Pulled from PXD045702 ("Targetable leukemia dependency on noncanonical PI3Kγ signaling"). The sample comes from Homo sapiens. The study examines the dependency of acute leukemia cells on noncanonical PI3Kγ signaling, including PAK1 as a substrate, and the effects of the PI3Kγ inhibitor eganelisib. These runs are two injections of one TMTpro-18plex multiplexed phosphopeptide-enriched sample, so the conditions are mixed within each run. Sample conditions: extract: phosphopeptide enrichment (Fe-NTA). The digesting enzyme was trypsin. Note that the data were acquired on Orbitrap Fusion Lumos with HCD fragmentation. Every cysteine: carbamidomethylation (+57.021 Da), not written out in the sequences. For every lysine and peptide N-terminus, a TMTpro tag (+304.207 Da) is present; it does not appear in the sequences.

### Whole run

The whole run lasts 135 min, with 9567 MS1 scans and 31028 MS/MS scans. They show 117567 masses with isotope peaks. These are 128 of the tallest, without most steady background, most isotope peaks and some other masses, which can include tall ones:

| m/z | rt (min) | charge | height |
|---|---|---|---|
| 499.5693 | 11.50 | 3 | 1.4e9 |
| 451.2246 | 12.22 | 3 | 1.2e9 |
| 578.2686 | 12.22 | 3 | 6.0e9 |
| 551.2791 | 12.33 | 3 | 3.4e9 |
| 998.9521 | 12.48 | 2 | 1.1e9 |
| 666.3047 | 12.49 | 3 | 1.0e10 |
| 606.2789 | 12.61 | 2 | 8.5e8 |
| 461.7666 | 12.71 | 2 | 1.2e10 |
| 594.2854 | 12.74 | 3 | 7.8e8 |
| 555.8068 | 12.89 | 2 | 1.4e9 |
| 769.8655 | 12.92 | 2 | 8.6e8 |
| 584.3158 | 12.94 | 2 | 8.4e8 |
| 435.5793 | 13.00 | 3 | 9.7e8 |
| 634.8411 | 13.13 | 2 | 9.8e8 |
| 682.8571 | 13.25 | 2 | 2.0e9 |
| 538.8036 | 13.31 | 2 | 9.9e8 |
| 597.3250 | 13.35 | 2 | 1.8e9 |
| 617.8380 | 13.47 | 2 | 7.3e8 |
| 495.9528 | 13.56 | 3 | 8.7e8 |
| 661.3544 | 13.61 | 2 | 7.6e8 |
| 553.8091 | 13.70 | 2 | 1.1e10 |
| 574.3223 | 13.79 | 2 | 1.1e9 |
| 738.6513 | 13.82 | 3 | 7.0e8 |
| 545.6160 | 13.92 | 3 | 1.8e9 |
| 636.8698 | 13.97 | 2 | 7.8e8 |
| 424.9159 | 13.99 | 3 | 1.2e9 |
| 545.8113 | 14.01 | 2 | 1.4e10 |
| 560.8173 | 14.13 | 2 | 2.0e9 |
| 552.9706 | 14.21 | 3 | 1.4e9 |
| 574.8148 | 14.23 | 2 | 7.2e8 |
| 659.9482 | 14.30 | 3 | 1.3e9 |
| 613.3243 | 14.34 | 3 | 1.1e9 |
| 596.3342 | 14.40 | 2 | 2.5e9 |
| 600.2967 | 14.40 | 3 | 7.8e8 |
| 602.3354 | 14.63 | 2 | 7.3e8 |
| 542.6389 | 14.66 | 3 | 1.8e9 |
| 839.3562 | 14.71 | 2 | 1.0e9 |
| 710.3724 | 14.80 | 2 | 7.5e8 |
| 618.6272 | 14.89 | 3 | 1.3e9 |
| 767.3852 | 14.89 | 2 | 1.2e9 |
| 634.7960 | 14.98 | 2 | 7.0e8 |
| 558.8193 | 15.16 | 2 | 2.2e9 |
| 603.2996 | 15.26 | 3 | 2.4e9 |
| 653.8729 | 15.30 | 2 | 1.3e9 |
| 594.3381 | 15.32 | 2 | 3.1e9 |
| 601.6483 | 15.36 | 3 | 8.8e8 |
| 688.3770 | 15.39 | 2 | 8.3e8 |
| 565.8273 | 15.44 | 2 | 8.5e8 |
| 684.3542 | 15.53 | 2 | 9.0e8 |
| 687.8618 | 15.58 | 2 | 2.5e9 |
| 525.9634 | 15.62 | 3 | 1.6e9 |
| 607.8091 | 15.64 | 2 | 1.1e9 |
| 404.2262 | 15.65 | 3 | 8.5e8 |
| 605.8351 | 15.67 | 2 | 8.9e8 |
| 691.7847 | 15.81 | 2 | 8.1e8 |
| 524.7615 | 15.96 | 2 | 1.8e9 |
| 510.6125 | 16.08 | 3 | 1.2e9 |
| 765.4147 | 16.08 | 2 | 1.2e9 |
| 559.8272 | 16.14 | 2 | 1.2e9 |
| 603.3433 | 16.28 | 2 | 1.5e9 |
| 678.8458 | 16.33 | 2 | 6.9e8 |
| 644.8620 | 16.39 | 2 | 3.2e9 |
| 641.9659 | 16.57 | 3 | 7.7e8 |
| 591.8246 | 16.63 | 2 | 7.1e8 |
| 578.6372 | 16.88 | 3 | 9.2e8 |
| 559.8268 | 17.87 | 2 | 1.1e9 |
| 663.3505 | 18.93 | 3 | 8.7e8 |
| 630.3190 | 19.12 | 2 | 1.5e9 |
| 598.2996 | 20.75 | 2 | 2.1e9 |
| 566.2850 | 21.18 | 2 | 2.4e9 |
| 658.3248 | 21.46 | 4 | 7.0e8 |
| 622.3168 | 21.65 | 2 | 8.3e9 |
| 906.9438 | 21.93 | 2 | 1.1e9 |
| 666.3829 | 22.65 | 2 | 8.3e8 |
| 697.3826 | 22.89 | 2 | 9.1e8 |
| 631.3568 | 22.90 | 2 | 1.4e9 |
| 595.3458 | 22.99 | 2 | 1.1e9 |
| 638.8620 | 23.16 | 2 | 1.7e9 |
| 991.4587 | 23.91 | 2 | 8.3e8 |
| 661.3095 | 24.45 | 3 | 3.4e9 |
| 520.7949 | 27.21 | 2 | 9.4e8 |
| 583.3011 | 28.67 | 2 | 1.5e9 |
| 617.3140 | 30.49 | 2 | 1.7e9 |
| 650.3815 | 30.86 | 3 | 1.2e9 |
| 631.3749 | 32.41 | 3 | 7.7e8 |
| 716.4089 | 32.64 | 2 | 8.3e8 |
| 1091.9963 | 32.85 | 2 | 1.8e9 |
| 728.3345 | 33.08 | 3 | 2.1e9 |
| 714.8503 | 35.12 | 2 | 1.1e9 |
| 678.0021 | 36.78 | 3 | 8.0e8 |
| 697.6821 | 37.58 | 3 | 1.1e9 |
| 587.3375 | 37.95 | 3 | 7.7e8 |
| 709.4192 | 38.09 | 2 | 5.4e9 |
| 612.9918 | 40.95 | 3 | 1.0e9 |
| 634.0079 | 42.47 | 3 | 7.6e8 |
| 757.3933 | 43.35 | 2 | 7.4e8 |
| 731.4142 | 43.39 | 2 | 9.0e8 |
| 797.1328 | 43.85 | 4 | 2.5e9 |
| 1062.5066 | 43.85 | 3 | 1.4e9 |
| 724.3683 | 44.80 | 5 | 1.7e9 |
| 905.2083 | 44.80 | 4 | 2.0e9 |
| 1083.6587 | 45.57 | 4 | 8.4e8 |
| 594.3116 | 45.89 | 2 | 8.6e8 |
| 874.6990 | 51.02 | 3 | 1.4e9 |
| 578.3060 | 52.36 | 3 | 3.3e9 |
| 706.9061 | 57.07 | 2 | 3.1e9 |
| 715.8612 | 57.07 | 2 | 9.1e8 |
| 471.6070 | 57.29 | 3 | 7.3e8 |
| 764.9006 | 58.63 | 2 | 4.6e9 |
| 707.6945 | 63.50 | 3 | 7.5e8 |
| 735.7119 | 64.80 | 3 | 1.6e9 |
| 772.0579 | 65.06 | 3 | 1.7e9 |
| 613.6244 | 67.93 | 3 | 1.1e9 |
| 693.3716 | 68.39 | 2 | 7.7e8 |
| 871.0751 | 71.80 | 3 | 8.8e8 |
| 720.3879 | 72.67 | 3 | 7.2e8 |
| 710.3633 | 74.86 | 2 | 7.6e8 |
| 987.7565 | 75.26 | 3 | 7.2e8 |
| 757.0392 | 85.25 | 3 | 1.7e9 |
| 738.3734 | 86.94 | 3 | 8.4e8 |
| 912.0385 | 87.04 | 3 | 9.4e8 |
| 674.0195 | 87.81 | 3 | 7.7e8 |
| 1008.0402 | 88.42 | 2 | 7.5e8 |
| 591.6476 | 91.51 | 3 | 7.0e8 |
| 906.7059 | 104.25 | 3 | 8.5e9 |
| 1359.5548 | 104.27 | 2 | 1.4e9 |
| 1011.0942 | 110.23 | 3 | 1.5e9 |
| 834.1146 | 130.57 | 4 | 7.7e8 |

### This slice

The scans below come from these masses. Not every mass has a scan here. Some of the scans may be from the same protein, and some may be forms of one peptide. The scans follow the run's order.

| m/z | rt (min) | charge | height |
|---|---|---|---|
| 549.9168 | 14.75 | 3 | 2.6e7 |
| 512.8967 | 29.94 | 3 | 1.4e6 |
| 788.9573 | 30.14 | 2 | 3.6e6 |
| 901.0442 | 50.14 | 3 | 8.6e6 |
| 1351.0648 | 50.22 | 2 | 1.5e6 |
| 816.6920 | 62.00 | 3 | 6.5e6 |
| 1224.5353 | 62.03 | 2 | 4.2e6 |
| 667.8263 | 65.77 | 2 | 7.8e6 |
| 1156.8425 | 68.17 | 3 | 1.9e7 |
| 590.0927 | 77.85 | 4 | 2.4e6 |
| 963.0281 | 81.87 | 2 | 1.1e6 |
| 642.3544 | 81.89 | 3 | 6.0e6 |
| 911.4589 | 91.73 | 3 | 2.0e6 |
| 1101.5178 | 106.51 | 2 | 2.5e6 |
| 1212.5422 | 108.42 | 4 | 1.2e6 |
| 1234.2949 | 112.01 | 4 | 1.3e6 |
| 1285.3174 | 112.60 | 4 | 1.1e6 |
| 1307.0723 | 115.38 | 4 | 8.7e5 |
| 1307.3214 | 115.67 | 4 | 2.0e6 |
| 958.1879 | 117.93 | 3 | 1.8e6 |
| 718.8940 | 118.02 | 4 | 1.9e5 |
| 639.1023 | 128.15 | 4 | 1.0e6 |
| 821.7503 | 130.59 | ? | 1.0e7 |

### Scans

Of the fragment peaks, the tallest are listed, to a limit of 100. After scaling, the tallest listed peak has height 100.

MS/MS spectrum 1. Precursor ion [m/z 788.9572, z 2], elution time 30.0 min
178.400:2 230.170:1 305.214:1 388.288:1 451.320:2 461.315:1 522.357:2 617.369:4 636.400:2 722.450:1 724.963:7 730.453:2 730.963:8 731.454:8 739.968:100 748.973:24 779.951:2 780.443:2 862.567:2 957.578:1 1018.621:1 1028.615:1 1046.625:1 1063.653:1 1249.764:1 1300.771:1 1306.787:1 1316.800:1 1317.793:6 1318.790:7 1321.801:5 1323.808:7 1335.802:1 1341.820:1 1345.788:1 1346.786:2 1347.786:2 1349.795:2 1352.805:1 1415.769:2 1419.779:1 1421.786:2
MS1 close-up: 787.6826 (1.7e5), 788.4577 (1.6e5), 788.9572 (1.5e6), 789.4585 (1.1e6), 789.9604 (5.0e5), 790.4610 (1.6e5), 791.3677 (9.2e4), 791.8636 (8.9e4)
Possible identities:
  RSS[Phospho]LLNAK - 45%
  RS[Phospho]SLLNAK - 35%
  RSS[Phospho]ILNAK - 20%
Annotation (best match):
- parent-H3PO4 2+, 739.968
- b3-H3PO4, 617.369
- y5, 862.567
- parent-H2O 2+, 779.951
- parent-NH3 2+, 780.443
- y1, 451.320
- y3, 636.400
- b4-H3PO4, 730.453
- y2, 522.357
- y7-H3PO4, 1018.621
- b1, 461.315
- cleaved tag, 305.214
- b6-H3PO4, 957.578
- b7-H3PO4, 1028.615

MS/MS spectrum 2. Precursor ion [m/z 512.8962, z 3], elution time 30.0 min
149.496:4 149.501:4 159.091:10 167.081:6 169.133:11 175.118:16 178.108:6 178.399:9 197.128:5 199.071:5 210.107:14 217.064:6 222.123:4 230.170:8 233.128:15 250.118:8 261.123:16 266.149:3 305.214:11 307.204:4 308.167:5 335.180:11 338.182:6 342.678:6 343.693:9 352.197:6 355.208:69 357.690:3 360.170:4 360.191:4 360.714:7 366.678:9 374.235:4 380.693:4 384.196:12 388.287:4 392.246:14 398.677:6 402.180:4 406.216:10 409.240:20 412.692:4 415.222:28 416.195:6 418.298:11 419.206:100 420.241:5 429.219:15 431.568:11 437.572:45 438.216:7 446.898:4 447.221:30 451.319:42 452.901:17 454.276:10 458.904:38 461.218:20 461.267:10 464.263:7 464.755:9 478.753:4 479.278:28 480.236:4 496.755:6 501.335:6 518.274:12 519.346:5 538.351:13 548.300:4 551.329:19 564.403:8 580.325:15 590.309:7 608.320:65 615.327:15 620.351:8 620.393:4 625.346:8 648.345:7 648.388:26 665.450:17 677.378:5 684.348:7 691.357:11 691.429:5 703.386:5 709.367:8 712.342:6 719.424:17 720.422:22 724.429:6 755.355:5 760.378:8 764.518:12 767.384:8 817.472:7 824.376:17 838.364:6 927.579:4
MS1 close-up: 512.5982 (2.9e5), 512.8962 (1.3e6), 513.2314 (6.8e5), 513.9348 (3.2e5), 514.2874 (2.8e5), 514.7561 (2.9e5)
Possible identities:
  SSEM[Oxidation]S[Phospho]PVPM[Oxidation]R - 99%
Annotation:
- y3, 419.206
- y3-CH4SO, 355.208
- b3, 608.320
- b2, 479.278
- y5-CH4SO, 551.329
- b5-H3PO4, 824.376
- y1, 175.118
- y5, 615.327
- a3, 580.325
- y3 2+, 210.107
- b1, 392.246
- y4, 518.274
- b4-CH4SO, 691.357
- cleaved tag, 305.214
- y4-CH4SO, 454.276
- b2-H2O, 461.267
- y6-H3PO4, 684.348
- b3-H2O, 590.309
- y6-H3PO4 2+, 342.678
- y7-H3PO4 2+, 416.195
- y3-CH4SO 2+, 178.108
- y5 2+, 308.167
- b4, 755.355
- y3-NH3, 402.180
- parent-H3PO4 3+, 480.236

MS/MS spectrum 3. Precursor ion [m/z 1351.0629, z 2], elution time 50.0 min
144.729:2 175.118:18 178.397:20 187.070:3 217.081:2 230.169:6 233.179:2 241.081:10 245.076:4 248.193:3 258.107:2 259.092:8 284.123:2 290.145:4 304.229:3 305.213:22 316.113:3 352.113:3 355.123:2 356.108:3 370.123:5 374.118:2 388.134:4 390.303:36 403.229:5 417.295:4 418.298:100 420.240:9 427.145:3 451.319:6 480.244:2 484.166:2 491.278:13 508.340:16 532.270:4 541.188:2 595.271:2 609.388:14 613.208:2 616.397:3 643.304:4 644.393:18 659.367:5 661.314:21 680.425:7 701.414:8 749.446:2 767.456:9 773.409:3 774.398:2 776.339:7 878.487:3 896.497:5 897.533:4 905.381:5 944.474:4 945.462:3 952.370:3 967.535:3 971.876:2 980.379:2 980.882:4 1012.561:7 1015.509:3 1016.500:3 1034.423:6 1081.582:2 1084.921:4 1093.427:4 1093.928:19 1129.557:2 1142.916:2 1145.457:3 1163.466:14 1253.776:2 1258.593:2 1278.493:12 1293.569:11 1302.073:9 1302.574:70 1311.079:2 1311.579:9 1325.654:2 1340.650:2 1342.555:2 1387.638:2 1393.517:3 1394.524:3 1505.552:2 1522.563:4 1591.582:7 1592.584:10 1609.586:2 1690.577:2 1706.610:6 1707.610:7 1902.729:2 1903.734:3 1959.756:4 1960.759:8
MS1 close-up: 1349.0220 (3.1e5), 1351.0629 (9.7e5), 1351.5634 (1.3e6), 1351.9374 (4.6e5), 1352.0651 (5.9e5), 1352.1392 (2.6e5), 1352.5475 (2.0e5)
Possible identities:
  LPEGPVDS[Phospho]EDDEEEDEEIDR - 99%
Annotation:
- b1, 418.298
- a1, 390.303
- cleaved tag, 305.213
- y5, 661.314
- y1, 175.118
- b3, 644.393
- y9, 1163.466
- y10, 1278.493
- y13-H3PO4 13C, 1592.584
- int(EE-H2O), 241.081
- parent-H3PO4 2+, 1302.073
- b4, 701.414
- y17-H3PO4 13C, 1960.759
- int(EE), 259.092
- b7, 1012.561
- y14-H3PO4 13C, 1707.610
- y13-H3PO4, 1591.582
- y6, 776.339
- y8, 1034.423
- y14-H3PO4, 1706.610
- y3, 403.229
- y7, 905.381
- int(EEE-H2O), 370.123
- y12, 1522.563
- y4, 532.270
- y19-H3PO4 2+, 1093.427
- y17-H3PO4, 1959.756
- y5-H2O, 643.304
- int(ED), 245.076
- y17-H3PO4 2+ 13C, 980.882
- int(EEE), 388.134
- b6, 897.533
- y2, 290.145
- y9-H2O, 1145.457
- y16-H3PO4 13C, 1903.734
- a3, 616.397
- y11 13C, 1394.524
- int(EG), 187.070
- int(DEE-H2O), 356.108
- y11, 1393.517
- y17-H3PO4 2+, 980.379
- b8-H3PO4, 1081.582
- b10-H3PO4, 1325.654
- y16-H3PO4, 1902.729
- int(DEE), 374.118
- int(PEGPV), 480.244
- parent-NH3 2+, 1342.555
- int(PEGPVD), 595.271
- int(ED-CO), 217.081
- int(PEG), 284.123

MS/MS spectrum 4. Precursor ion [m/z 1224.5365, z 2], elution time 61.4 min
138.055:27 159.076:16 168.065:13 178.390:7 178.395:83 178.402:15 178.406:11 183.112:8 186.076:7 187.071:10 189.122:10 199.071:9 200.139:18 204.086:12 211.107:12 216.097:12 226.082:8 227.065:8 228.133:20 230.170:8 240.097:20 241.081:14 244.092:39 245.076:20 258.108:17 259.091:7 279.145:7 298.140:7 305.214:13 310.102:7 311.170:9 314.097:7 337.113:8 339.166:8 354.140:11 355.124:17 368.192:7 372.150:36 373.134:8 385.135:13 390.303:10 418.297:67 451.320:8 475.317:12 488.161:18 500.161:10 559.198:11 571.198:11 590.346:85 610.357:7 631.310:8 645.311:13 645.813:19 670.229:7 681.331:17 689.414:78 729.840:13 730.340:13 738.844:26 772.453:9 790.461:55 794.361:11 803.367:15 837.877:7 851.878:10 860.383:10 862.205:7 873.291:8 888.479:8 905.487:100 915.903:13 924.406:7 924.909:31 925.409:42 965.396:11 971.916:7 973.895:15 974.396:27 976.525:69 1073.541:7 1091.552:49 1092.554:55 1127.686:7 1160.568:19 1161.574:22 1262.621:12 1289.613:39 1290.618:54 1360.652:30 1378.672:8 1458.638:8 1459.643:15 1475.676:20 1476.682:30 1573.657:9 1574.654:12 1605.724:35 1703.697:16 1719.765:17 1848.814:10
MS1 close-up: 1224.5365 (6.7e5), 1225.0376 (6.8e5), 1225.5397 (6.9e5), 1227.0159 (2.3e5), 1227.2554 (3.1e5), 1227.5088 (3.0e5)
Possible identities:
  LGDVTDADS[Phospho]EADENEQVSAV - 99%
Annotation:
- b6, 905.487
- b3, 590.346
- b4, 689.414
- b7, 976.525
- b1, 418.297
- b8 13C, 1092.554
- b5, 790.461
- b10-H3PO4 13C, 1290.618
- b8, 1091.552
- b10-H3PO4, 1289.613
- int(NEQ), 372.150
- b11-H3PO4, 1360.652
- b12-H3PO4 13C, 1476.682
- b9-H3PO4 13C, 1161.574
- b12-H3PO4, 1475.676
- b9-H3PO4, 1160.568
- int(DENE), 488.161
- int(ENE-H2O), 355.124
- cleaved tag, 305.214
- b12 13C, 1574.654
- b2, 475.317
- int(NEQ-H2O), 354.140
- a1, 390.303
- y2, 189.122
- b5-H2O, 772.453
- b12, 1573.657
- b11, 1458.638
- int(ENE), 373.134
- b8-H2O, 1073.541

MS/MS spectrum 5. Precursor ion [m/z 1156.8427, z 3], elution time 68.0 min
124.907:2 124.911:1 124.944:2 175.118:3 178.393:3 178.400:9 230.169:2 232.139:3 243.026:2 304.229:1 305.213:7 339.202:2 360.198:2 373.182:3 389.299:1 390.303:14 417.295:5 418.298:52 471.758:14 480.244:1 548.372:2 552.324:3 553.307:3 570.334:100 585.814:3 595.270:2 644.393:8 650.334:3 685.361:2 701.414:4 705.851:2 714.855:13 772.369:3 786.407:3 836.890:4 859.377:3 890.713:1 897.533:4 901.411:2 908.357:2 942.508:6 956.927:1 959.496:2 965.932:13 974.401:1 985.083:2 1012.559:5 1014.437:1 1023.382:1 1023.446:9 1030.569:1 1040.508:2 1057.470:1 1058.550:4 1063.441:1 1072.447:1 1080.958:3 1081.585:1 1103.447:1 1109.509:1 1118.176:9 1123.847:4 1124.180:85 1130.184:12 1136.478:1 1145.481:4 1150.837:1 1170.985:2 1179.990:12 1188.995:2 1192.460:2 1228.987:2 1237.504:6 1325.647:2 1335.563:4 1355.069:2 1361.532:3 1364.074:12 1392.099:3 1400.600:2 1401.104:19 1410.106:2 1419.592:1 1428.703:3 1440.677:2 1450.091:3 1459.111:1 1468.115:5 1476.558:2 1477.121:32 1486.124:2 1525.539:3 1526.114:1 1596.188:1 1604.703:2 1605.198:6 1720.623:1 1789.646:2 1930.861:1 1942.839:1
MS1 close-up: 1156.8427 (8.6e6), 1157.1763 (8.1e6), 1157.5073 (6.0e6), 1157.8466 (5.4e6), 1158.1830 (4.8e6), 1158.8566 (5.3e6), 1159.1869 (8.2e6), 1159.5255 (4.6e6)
Against scan 3, this peptide measures about 767.40 Da heavier. Shared peaks include scan 3's b1, b3, b4, b6, b7 and y1. Moved by the same mass: that scan's y5 to 1428.703 (y12 here), y9 to 1930.861 (y16 here).
Possible identities:
  LPEGPVDS[Phospho]EDDEEEDEEIDRTDPLQGR - 99%
Annotation:
- y5, 570.334
- parent-H3PO4 3+, 1124.180
- b1, 418.298
- y26-H3PO4 2+, 1477.121
- b22-H3PO4 2+, 1401.104
- y8 2+, 471.758
- a1, 390.303
- y12 2+, 714.855
- y16 2+, 965.932
- y24-H3PO4 2+, 1364.074
- y20-H3PO4 2+, 1179.990
- y17 2+, 1023.446
- b3, 644.393
- cleaved tag, 305.213
- y8, 942.508
- y21-H3PO4 2+, 1237.504
- b7, 1012.559
- b4, 701.414
- y19 2+, 1145.481
- y23-H3PO4 2+, 1335.563
- y14 2+, 836.890
- b6, 897.533
- y7, 786.407
- int(DRT), 373.182
- y11 2+, 650.334
- y13 2+, 772.369
- y1, 175.118
- y10 2+, 585.814
- y2, 232.139
- y5-NH3, 553.307
- b22 2+, 1450.091
- y18 2+, 1080.958
- y12, 1428.703
- b11-H3PO4, 1440.677
- int(PEGPVD), 595.270
- y12-H2O 2+, 705.851
- y15 2+, 901.411
- y20 2+, 1228.987
- y3, 360.198
- y9-NH3, 1040.508
- b10-H3PO4, 1325.647
- y6, 685.361
- int(PLQ), 339.202
- y16-H2O 2+, 956.927
- y16, 1930.861
- int(PEGPV), 480.244
- b8-H3PO4, 1081.585
- y26 2+, 1526.114
- y19-H2O 2+, 1136.478
- y17-H2O 2+, 1014.437
- b15-H3PO4, 1942.839
- parent-H2O 3+, 1150.837
- y18-NH3 2+, 1072.447

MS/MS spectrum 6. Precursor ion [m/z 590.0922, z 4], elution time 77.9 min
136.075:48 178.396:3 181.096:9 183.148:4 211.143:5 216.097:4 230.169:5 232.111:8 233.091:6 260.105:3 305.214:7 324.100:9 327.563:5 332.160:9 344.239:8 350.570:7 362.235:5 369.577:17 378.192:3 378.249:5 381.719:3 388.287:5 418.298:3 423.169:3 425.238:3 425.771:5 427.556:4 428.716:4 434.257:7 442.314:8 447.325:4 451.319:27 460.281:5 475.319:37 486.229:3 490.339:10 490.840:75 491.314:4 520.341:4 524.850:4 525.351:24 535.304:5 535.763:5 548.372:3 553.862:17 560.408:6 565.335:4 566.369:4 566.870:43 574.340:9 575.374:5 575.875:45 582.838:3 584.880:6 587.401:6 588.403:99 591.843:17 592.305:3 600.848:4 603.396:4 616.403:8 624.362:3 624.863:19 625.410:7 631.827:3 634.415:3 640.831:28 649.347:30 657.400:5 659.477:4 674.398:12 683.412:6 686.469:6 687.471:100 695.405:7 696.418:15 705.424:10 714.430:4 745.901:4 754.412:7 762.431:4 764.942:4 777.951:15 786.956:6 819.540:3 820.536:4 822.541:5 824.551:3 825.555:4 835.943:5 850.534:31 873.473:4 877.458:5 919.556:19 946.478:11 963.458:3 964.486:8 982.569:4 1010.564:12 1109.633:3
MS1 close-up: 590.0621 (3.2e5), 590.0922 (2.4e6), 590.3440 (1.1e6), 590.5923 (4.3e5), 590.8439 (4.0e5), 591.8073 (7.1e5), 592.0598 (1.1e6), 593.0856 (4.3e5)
Possible identities:
  GLIVYCVTS[Phospho]PKK - 99%
Annotation:
- b4, 687.471
- b3, 588.403
- y3 2+, 490.840
- imm. Y, 136.075
- y5-H3PO4 2+, 575.875
- b2, 475.319
- b5, 850.534
- y1, 451.319
- y4-H3PO4 2+, 525.351
- y5 2+, 624.863
- y6 2+, 674.398
- b6, 1010.564
- y7-H3PO4 2+, 705.424
- y4 2+, 574.340
- int(YC), 324.100
- int(CV-CO), 232.111
- y2 2+, 442.314
- y6-H3PO4 2+, 625.410
- cleaved tag, 305.214
- y7 2+, 754.412
- a3, 560.408
- y8-H3PO4 2+, 786.956
- a5, 822.541
- y8 2+, 835.943
- y3 3+, 327.563
- b1, 362.235
- a4, 659.477
- a6, 982.569
- a2, 447.325
- y7-NH3 2+, 745.901
- y4-H2O 2+, 565.335
- int(VYC), 423.169
- b7, 1109.633
- int(CV), 260.105

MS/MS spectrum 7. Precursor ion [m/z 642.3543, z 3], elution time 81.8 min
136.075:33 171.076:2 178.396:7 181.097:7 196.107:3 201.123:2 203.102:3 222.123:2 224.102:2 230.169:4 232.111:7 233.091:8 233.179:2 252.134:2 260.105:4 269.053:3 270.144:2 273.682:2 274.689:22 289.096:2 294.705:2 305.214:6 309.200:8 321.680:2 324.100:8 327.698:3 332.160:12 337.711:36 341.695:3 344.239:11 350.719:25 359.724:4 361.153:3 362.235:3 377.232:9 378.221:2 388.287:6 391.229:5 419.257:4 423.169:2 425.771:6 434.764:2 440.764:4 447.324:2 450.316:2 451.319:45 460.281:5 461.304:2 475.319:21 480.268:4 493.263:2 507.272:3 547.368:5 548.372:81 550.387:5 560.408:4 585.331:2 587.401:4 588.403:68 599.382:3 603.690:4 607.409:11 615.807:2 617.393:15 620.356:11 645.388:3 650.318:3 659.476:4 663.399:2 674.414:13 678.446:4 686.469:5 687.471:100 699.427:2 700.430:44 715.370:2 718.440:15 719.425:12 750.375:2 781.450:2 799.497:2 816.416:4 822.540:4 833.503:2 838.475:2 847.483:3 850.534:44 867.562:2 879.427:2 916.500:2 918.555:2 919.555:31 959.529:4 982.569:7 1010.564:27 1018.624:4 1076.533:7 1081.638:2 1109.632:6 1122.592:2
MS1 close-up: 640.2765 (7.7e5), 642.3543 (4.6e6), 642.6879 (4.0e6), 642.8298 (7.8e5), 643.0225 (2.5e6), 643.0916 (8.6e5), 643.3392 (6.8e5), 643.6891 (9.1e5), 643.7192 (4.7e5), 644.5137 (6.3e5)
Against scan 6, the neutral mass is about 432.30 Da lighter. The peaks in common include scan 6's b1, b2, b3, b4, b5, b6, b7 and y1. Shifted by that mass, divided by the ion's charge: scan 6's y3 2+ to 274.689 (y2 2+ here).
Possible identities:
  GLIVYCVTS[Phospho]PK - 99%
Annotation:
- b4, 687.471
- y2, 548.372
- b3, 588.403
- y1, 451.319
- b5, 850.534
- imm. Y, 136.075
- b6, 1010.564
- y2 2+, 274.689
- b2, 475.319
- y4-H3PO4, 718.440
- y3-H3PO4, 617.393
- y3-H3PO4 2+, 309.200
- int(YC), 324.100
- int(CV-CO), 232.111
- a6, 982.569
- b7, 1109.632
- cleaved tag, 305.214
- y4, 816.416
- y4-H3PO4 2+, 359.724
- a3, 560.408
- int(CV), 260.105
- a5, 822.540
- a4, 659.476
- int(CVT), 361.153
- b1, 362.235
- int(TS[Phospho]), 269.053
- int(VYC), 423.169
- y3, 715.370
- a7, 1081.638
- a2, 447.324
- int(VT), 201.123

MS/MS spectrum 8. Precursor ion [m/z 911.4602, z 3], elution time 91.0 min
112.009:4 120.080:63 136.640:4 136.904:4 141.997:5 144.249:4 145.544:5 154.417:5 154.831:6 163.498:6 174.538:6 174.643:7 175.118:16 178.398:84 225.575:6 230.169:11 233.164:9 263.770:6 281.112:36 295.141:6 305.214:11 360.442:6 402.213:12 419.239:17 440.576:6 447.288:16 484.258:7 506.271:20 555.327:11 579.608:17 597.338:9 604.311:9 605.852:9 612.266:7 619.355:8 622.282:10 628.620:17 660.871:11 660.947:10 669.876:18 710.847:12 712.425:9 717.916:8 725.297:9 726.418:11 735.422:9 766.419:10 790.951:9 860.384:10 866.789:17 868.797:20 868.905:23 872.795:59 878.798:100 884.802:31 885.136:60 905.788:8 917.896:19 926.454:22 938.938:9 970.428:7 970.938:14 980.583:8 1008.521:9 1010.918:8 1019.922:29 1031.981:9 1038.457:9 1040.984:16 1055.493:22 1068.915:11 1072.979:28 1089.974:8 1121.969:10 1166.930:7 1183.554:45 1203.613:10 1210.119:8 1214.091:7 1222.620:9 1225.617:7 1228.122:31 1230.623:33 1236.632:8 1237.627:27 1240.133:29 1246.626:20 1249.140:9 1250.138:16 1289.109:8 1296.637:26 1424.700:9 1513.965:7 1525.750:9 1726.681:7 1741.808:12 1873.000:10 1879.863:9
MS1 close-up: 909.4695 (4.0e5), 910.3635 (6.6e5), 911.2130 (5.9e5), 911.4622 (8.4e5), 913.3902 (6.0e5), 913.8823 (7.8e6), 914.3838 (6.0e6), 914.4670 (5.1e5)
Possible identities:
  KSS[Phospho]SETQIQECFLSPFR - 85%
  KS[Phospho]SSETQIQECFLSPFR - 15%
Annotation (best match):
- parent-H3PO4 3+, 878.798
- imm. F, 120.080
- y9, 1183.554
- y10, 1296.637
- y8, 1055.493
- y7, 926.454
- y4, 506.271
- b7-H3PO4 2+, 669.876
- y3, 419.239
- y1, 175.118
- b3-H3PO4 2+, 447.288
- y14, 1741.808
- y3-NH3, 402.213
- cleaved tag, 305.214
- b8-H3PO4 2+, 726.418
- b5-H3PO4 2+, 555.327
- y6, 766.419
- y12, 1525.750
- b6-H3PO4 2+, 605.852
- y11, 1424.700
- b12-H3PO4 2+, 1008.521
- b5 2+, 604.311
- parent-NH3 3+, 905.788
- y5, 619.355

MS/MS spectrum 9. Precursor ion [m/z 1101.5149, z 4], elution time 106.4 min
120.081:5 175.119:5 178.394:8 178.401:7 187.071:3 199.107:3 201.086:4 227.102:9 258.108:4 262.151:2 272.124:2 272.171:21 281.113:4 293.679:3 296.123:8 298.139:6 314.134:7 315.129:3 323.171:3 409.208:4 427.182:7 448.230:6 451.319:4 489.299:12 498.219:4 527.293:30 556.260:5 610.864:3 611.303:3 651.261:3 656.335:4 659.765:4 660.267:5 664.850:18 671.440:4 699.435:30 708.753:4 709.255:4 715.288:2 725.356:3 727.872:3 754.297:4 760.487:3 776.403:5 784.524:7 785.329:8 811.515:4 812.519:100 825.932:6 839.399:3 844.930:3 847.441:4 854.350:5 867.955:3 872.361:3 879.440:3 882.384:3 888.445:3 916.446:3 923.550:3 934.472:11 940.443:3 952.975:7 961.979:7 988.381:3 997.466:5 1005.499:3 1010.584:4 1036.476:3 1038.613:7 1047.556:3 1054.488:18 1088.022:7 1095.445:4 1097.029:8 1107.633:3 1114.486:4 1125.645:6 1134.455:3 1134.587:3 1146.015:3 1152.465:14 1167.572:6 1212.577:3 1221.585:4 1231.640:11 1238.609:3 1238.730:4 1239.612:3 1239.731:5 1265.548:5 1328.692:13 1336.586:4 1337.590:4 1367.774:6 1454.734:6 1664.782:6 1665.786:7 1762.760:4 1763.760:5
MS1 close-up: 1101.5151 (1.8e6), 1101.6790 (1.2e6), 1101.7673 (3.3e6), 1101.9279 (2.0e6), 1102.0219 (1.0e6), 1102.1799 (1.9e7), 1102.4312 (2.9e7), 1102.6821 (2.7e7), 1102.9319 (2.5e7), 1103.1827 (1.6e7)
Possible identities: no confident match

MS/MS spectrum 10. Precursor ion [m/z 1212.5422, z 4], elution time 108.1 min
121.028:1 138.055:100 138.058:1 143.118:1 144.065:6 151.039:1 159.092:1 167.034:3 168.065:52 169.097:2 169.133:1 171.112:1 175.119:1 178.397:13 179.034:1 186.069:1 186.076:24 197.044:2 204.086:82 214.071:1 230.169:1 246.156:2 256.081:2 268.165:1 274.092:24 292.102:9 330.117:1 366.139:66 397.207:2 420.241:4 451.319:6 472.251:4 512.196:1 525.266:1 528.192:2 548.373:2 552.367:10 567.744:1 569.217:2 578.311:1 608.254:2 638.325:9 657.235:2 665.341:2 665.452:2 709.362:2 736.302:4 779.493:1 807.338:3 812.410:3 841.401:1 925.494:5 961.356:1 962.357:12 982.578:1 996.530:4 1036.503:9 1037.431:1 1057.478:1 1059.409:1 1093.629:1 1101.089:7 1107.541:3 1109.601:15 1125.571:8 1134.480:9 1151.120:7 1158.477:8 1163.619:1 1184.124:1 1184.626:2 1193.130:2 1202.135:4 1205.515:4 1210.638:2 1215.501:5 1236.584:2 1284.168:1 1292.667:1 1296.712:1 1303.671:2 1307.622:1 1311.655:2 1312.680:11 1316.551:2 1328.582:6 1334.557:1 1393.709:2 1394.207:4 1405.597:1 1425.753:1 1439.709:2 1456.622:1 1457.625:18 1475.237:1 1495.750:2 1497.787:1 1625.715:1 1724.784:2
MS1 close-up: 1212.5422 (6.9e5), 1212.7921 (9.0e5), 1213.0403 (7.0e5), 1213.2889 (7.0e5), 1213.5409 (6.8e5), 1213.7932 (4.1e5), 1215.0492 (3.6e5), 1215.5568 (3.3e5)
Possible identities:
  DASSFLAEWQN[Glycan:HexNAc6Hex6Fuc1NeuAc1]ITK picked at isotope +1 - 90%
Annotation:
- HexNAc fragment, 138.055
- HexNAc, 204.086
- HexHexNAc, 366.139
- HexNAc-2H2O, 168.065
- HexNAc-H2O, 186.076
- NeuAc-H2O, 274.092
- Y0 2+, 1109.601
- Y2 2+, 1312.680
- y2, 552.367
- NeuAc, 292.102
- b8, 1125.571
- y1, 451.319
- HexNAc fragment, 144.065
- b6, 925.494
- b7, 996.530
- Y3 2+ 13C, 1394.207
- b1, 420.241
- b5, 812.410
- y3, 665.452
- HexHexNAcNeuAc, 657.235
- Hex2HexNAc, 528.192
- b4, 665.341
- b9, 1311.655
- b10, 1439.709
- Y3 2+, 1393.709
- y4, 779.493
- Y1+Fuc 2+, 1284.168
- HexHexNAcFuc, 512.196
- imm. W, 159.092
- b3, 578.311
- y6, 1093.629

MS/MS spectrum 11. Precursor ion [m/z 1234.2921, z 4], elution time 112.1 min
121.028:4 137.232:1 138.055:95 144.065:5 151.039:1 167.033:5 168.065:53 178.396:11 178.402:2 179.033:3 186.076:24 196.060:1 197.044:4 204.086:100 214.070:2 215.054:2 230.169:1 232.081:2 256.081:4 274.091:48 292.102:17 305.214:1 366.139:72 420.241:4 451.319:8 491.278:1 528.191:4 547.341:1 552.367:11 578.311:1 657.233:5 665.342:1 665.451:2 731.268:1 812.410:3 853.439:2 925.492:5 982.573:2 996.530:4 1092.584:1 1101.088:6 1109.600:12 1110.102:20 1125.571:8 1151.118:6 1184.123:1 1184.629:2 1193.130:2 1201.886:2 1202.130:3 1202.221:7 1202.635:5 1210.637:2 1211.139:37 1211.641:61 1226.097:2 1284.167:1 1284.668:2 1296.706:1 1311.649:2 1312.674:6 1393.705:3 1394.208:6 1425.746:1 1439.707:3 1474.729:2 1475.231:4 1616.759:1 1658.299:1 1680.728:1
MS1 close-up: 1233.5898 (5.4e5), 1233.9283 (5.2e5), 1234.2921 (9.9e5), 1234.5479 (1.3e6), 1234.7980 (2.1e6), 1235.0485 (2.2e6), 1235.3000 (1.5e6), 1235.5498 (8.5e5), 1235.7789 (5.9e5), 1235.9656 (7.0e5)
Possible identities:
  DASSFLAEWQN[Glycan:HexNAc5Hex6Fuc1NeuAc2]ITK - 90%
Annotation:
- HexNAc, 204.086
- HexNAc fragment, 138.055
- HexHexNAc, 366.139
- Y1 2+ 13C, 1211.641
- HexNAc-2H2O, 168.065
- NeuAc-H2O, 274.091
- Y1 2+, 1211.139
- HexNAc-H2O, 186.076
- Y0 2+ 13C, 1110.102
- NeuAc, 292.102
- Y0 2+, 1109.600
- y2, 552.367
- b8, 1125.571
- y1, 451.319
- Y3 2+ 13C, 1394.208
- Y2 2+, 1312.674
- HexHexNAcNeuAc, 657.233
- b6, 925.492
- HexNAc fragment, 144.065
- b7, 996.530
- Hex2HexNAc, 528.191
- Y4 2+ 13C, 1475.231
- b1, 420.241
- b5, 812.410
- Y3 2+, 1393.705
- b10, 1439.707
- Y1+Fuc 2+ 13C, 1284.668
- y3, 665.451
- b9, 1311.649
- Y4 2+, 1474.729
- b4, 665.342
- cleaved tag, 305.214
- b3, 578.311
- Y1+Fuc 2+, 1284.167
- b2, 491.278

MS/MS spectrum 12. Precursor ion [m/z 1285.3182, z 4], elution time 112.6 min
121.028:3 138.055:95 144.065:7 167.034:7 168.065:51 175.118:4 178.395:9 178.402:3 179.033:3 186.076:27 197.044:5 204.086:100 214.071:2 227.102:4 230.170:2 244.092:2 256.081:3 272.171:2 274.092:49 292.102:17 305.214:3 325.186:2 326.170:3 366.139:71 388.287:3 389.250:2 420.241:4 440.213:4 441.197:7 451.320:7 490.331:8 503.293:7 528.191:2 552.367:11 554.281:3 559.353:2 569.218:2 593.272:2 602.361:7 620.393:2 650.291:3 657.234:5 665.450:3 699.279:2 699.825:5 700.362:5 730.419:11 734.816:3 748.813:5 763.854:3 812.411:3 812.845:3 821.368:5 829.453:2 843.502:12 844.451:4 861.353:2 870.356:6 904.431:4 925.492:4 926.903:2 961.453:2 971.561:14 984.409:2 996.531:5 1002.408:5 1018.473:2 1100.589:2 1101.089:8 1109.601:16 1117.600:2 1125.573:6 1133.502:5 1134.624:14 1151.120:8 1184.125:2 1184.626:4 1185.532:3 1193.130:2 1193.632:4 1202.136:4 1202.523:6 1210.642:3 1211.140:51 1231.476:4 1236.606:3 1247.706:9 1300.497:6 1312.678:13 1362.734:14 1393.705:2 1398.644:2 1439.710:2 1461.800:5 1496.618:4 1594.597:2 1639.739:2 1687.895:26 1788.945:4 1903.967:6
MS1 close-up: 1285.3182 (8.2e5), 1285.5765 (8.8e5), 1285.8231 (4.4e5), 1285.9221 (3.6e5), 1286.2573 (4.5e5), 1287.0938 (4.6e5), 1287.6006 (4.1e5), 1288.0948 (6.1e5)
Possible identities:
  DASSFLAEWQNITK carrying about 2920 Da of N-glycan of unsettled composition - 90%
Annotation:
- HexNAc, 204.086
- HexNAc fragment, 138.055
- HexHexNAc, 366.139
- Y1 2+, 1211.140
- HexNAc-2H2O, 168.065
- NeuAc-H2O, 274.092
- HexNAc-H2O, 186.076
- NeuAc, 292.102
- Y0 2+, 1109.601
- Y2 2+, 1312.678
- y2, 552.367
- HexNAc fragment, 144.065
- y1, 451.320
- b8, 1125.573
- HexHexNAcNeuAc, 657.234
- b7, 996.531
- b6, 925.492
- b1, 420.241
- y3, 665.450
- cleaved tag, 305.214
- b5, 812.411
- Hex2HexNAc, 528.191
- b10, 1439.710
- Y3 2+, 1393.705

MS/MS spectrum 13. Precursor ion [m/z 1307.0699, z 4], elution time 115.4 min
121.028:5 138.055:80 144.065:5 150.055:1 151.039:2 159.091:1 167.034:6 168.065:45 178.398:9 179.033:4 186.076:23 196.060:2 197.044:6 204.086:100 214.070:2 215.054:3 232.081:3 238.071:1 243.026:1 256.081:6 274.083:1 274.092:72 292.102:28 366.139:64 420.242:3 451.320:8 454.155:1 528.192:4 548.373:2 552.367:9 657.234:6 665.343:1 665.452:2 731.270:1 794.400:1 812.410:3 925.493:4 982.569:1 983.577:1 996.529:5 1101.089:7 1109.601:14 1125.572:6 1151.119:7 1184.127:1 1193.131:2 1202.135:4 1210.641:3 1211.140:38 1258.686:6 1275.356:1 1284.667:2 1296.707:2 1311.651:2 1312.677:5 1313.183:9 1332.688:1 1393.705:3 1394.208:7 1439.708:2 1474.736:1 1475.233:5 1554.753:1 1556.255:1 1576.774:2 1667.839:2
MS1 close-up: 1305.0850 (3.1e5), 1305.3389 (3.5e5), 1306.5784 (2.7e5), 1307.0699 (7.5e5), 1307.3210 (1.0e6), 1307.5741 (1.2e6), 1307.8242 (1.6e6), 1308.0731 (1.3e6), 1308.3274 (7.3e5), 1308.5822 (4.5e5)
Possible identities:
  DASSFLAEWQNITK with an N-glycan of about 3007 Da, composition not settled - 90%
Annotation:
- HexNAc, 204.086
- HexNAc fragment, 138.055
- NeuAc-H2O, 274.092
- HexHexNAc, 366.139
- HexNAc-2H2O, 168.065
- Y1 2+, 1211.140
- NeuAc, 292.102
- HexNAc-H2O, 186.076
- Y0 2+, 1109.601
- Y2 2+ 13C, 1313.183
- y2, 552.367
- y1, 451.320
- Y3 2+ 13C, 1394.208
- b8, 1125.572
- HexHexNAcNeuAc, 657.234
- Y2 2+, 1312.677
- HexNAc fragment, 144.065
- b7, 996.529
- Hex2HexNAc, 528.192
- b6, 925.493
- b1, 420.242
- Y3 2+, 1393.705
- b5, 812.410
- b9, 1311.651
- y3, 665.452
- b10, 1439.708
- b4, 665.343
- imm. W, 159.091
- Y4 2+, 1474.736
- b5-H2O, 794.400

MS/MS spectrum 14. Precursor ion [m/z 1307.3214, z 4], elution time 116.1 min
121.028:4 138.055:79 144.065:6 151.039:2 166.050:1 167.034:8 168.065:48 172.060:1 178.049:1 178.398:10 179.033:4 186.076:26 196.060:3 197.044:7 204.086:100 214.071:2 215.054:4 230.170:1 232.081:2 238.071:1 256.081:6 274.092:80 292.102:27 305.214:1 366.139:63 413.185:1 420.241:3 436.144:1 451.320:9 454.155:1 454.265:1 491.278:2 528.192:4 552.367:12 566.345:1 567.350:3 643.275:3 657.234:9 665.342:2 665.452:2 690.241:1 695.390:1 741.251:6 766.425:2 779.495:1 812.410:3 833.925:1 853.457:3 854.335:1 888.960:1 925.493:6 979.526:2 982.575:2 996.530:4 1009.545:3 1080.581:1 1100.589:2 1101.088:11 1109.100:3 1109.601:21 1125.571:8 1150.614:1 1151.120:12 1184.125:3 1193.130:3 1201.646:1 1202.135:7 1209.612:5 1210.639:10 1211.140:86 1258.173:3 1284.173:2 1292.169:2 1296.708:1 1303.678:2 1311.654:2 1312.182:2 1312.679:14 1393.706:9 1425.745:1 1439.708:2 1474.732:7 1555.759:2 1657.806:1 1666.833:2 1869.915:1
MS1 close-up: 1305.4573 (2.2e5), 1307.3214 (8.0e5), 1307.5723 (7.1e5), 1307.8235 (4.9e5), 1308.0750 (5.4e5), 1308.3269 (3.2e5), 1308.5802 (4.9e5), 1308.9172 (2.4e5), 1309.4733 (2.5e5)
Possible identities:
  DASSFLAEWQN[Glycan:HexNAc5Hex6Fuc1NeuAc3]ITK picked at isotope +1 - 90%
Annotation:
- HexNAc, 204.086
- Y1 2+, 1211.140
- NeuAc-H2O, 274.092
- HexNAc fragment, 138.055
- HexHexNAc, 366.139
- HexNAc-2H2O, 168.065
- NeuAc, 292.102
- HexNAc-H2O, 186.076
- Y0 2+, 1109.601
- Y2 2+, 1312.679
- y2, 552.367
- Y3 2+, 1393.706
- y1, 451.320
- HexHexNAcNeuAc, 657.234
- b8, 1125.571
- Y4 2+, 1474.732
- b6, 925.493
- HexNAc fragment, 144.065
- Hex2HexNAc, 528.192
- b7, 996.530
- b5, 812.410
- b1, 420.241
- b9, 1311.654
- b10, 1439.708
- b12, 1666.833
- Y5 2+, 1555.759
- y3, 665.452
- b4, 665.342
- Y1+Fuc 2+, 1284.173
- b2, 491.278
- cleaved tag, 305.214
- y9-NH3 2+, 695.390
- y4, 779.495

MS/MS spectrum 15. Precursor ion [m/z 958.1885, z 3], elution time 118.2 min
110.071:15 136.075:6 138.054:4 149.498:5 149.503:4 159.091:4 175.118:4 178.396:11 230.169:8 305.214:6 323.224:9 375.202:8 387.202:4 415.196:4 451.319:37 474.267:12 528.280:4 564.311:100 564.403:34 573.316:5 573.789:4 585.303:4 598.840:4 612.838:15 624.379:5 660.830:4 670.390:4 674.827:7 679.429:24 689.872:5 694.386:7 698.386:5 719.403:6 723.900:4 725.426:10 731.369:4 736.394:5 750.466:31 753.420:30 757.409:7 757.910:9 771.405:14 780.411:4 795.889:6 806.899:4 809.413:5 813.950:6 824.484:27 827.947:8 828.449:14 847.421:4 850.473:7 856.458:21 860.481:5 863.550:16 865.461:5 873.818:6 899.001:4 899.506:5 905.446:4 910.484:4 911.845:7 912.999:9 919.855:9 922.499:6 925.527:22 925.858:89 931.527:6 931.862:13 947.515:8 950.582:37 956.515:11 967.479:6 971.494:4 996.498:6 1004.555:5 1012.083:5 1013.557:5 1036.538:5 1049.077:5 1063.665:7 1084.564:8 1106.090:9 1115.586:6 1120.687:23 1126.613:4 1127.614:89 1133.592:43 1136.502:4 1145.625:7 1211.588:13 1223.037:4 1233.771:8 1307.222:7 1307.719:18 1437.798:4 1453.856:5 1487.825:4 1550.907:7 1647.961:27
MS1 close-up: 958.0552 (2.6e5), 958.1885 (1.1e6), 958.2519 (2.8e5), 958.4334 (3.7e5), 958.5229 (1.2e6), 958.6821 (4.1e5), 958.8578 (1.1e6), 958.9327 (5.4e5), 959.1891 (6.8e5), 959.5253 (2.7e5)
Possible identities:
  YREPPPT[Phospho]PPGYLGISLADLK - 99%
Annotation:
- b7-H3PO4 2+, 564.311
- b7-H3PO4, 1127.614
- y6, 950.582
- y1, 451.319
- y2, 564.403
- y4, 750.466
- b3, 753.420
- y13 2+, 824.484
- y13, 1647.961
- y3, 679.429
- y8, 1120.687
- parent-H3PO4 3+, 925.527
- b13-H3PO4 2+, 856.458
- y5, 863.550
- b8-H3PO4 2+, 612.838
- b12-H3PO4 2+ 13C, 828.449
- b11-H3PO4 2+, 771.405
- b5 2+, 474.267
- b15-H3PO4 2+, 956.515
- a3, 725.426
- b14-H3PO4 2+, 912.999
- b18-H3PO4 2+, 1106.090
- b12-H3PO4 2+, 827.947
- y9, 1233.771
- y12, 1550.907
- y7, 1063.665
- b4, 850.473
- cleaved tag, 305.214
- imm. Y, 136.075
- b15-H2O 2+, 996.498
- b3-NH3, 736.394
- b2, 624.379
- y11, 1453.856
- b10-H3PO4 2+, 689.872
- int(PPGYL), 528.280
- b13 2+, 905.446
- int(PPGY), 415.196
- int(PPGYLG), 585.303

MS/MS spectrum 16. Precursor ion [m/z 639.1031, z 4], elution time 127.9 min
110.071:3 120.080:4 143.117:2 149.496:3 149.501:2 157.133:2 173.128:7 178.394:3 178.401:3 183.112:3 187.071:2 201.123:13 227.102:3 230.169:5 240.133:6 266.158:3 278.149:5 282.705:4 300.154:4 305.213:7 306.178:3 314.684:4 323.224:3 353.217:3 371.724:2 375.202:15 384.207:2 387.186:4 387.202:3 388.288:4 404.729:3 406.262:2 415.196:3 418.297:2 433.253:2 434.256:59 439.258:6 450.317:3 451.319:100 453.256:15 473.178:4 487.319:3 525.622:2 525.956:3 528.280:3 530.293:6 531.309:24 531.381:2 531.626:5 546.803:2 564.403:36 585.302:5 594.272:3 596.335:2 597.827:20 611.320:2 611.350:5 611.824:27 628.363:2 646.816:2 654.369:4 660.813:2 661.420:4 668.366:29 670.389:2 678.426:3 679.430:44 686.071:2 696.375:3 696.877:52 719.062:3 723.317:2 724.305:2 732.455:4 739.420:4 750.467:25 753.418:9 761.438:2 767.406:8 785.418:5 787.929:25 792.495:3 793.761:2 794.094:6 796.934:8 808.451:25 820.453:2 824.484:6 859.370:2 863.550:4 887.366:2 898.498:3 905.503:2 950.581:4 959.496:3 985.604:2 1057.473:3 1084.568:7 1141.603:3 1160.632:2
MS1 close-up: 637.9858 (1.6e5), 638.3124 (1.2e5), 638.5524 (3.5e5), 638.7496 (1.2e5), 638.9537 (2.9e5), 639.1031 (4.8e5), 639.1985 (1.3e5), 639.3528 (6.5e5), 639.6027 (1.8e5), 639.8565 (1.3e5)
Against scan 15, this peptide measures about 319.16 Da lighter. Recurring here: that scan's y1, y2, y3, y4, y5, y6 and y13 2+. Shifted by that mass: that scan's b3 to 434.256 (b1 here), b4 to 531.309 (b2 here).
Possible identities:
  EPPPT[Phospho]PPGYLGISLADLK - 99%
Annotation:
- y1, 451.319
- b1, 434.256
- y3, 679.430
- y2, 564.403
- y4, 750.467
- b5-H3PO4, 808.451
- b2, 531.309
- int(IS), 201.123
- cleaved tag, 305.213
- int(IS-CO), 173.128
- y13 2+, 824.484
- int(PPGYLG), 585.302
- y2 2+, 282.705
- y6, 950.581
- y4-H2O, 732.455
- int(SLAD), 387.186
- y3-H2O, 661.420
- int(LAD), 300.154
- int(PPPT[Phospho]), 473.178
- y5, 863.550
- int(PPGY), 415.196
- int(IS-H2O), 183.112
- int(PPGYL), 528.280
- a1, 406.262
- b3, 628.363
- b6-H3PO4, 905.503
- int(AD), 187.071

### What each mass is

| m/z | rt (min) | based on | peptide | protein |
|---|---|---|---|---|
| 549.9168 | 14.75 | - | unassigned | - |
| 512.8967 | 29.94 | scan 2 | SSEM[Oxidation]S[Phospho]PVPM[Oxidation]R | RAPGEF6 |
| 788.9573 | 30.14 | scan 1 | RSS[Phospho]LLNAK (site uncertain) | RAPGEF6 (or a close relative) |
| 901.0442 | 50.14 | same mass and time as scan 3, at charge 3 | LPEGPVDS[Phospho]EDDEEEDEEIDR | RAPGEF6 |
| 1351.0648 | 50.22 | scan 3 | LPEGPVDS[Phospho]EDDEEEDEEIDR | RAPGEF6 |
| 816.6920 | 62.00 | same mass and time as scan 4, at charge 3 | LGDVTDADS[Phospho]EADENEQVSAV | RAPGEF6 |
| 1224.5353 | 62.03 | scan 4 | LGDVTDADS[Phospho]EADENEQVSAV | RAPGEF6 |
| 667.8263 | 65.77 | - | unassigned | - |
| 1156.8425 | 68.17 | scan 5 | LPEGPVDS[Phospho]EDDEEEDEEIDRTDPLQGR | RAPGEF6 |
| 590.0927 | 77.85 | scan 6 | GLIVYCVTS[Phospho]PKK | RAPGEF6 |
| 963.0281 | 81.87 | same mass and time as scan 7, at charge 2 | GLIVYCVTS[Phospho]PK | RAPGEF6 |
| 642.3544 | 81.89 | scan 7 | GLIVYCVTS[Phospho]PK | RAPGEF6 |
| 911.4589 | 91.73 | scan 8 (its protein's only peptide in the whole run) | KSS[Phospho]SETQIQECFLSPFR (site uncertain) | RAD54L (rests on one peptide) |
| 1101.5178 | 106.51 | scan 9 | unassigned | - |
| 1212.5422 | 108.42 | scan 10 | DASSFLAEWQN[Glycan:HexNAc6Hex6Fuc1NeuAc1]ITK picked at isotope +1 | SLC3A2 |
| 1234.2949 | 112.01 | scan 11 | DASSFLAEWQN[Glycan:HexNAc5Hex6Fuc1NeuAc2]ITK | SLC3A2 |
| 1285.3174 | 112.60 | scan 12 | DASSFLAEWQNITK with an N-glycan of about 2920 Da, composition not settled | SLC3A2 |
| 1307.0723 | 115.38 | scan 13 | DASSFLAEWQNITK carrying about 3007 Da of N-glycan of unsettled composition | SLC3A2 |
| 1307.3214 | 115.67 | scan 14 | DASSFLAEWQN[Glycan:HexNAc5Hex6Fuc1NeuAc3]ITK picked at isotope +1 | SLC3A2 |
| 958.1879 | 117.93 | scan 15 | YREPPPT[Phospho]PPGYLGISLADLK | RAPGEF6 |
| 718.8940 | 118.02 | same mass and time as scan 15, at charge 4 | YREPPPT[Phospho]PPGYLGISLADLK | RAPGEF6 |
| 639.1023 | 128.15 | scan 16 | EPPPT[Phospho]PPGYLGISLADLK | RAPGEF6 |
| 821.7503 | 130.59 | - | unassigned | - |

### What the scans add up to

- Scans 1, 2, 3, 4, 5, 6, 7, 15 and 16: 9 peptides of Rap guanine nucleotide exchange factor 6 (RAPGEF6, Q8TEU7). These scans cover residues 223-249, 1092-1099, 1153-1162, 1486-1497, 1501-1520 and 1582-1601 of its 1601 residues. 1 of the peptides could also come from a close relative.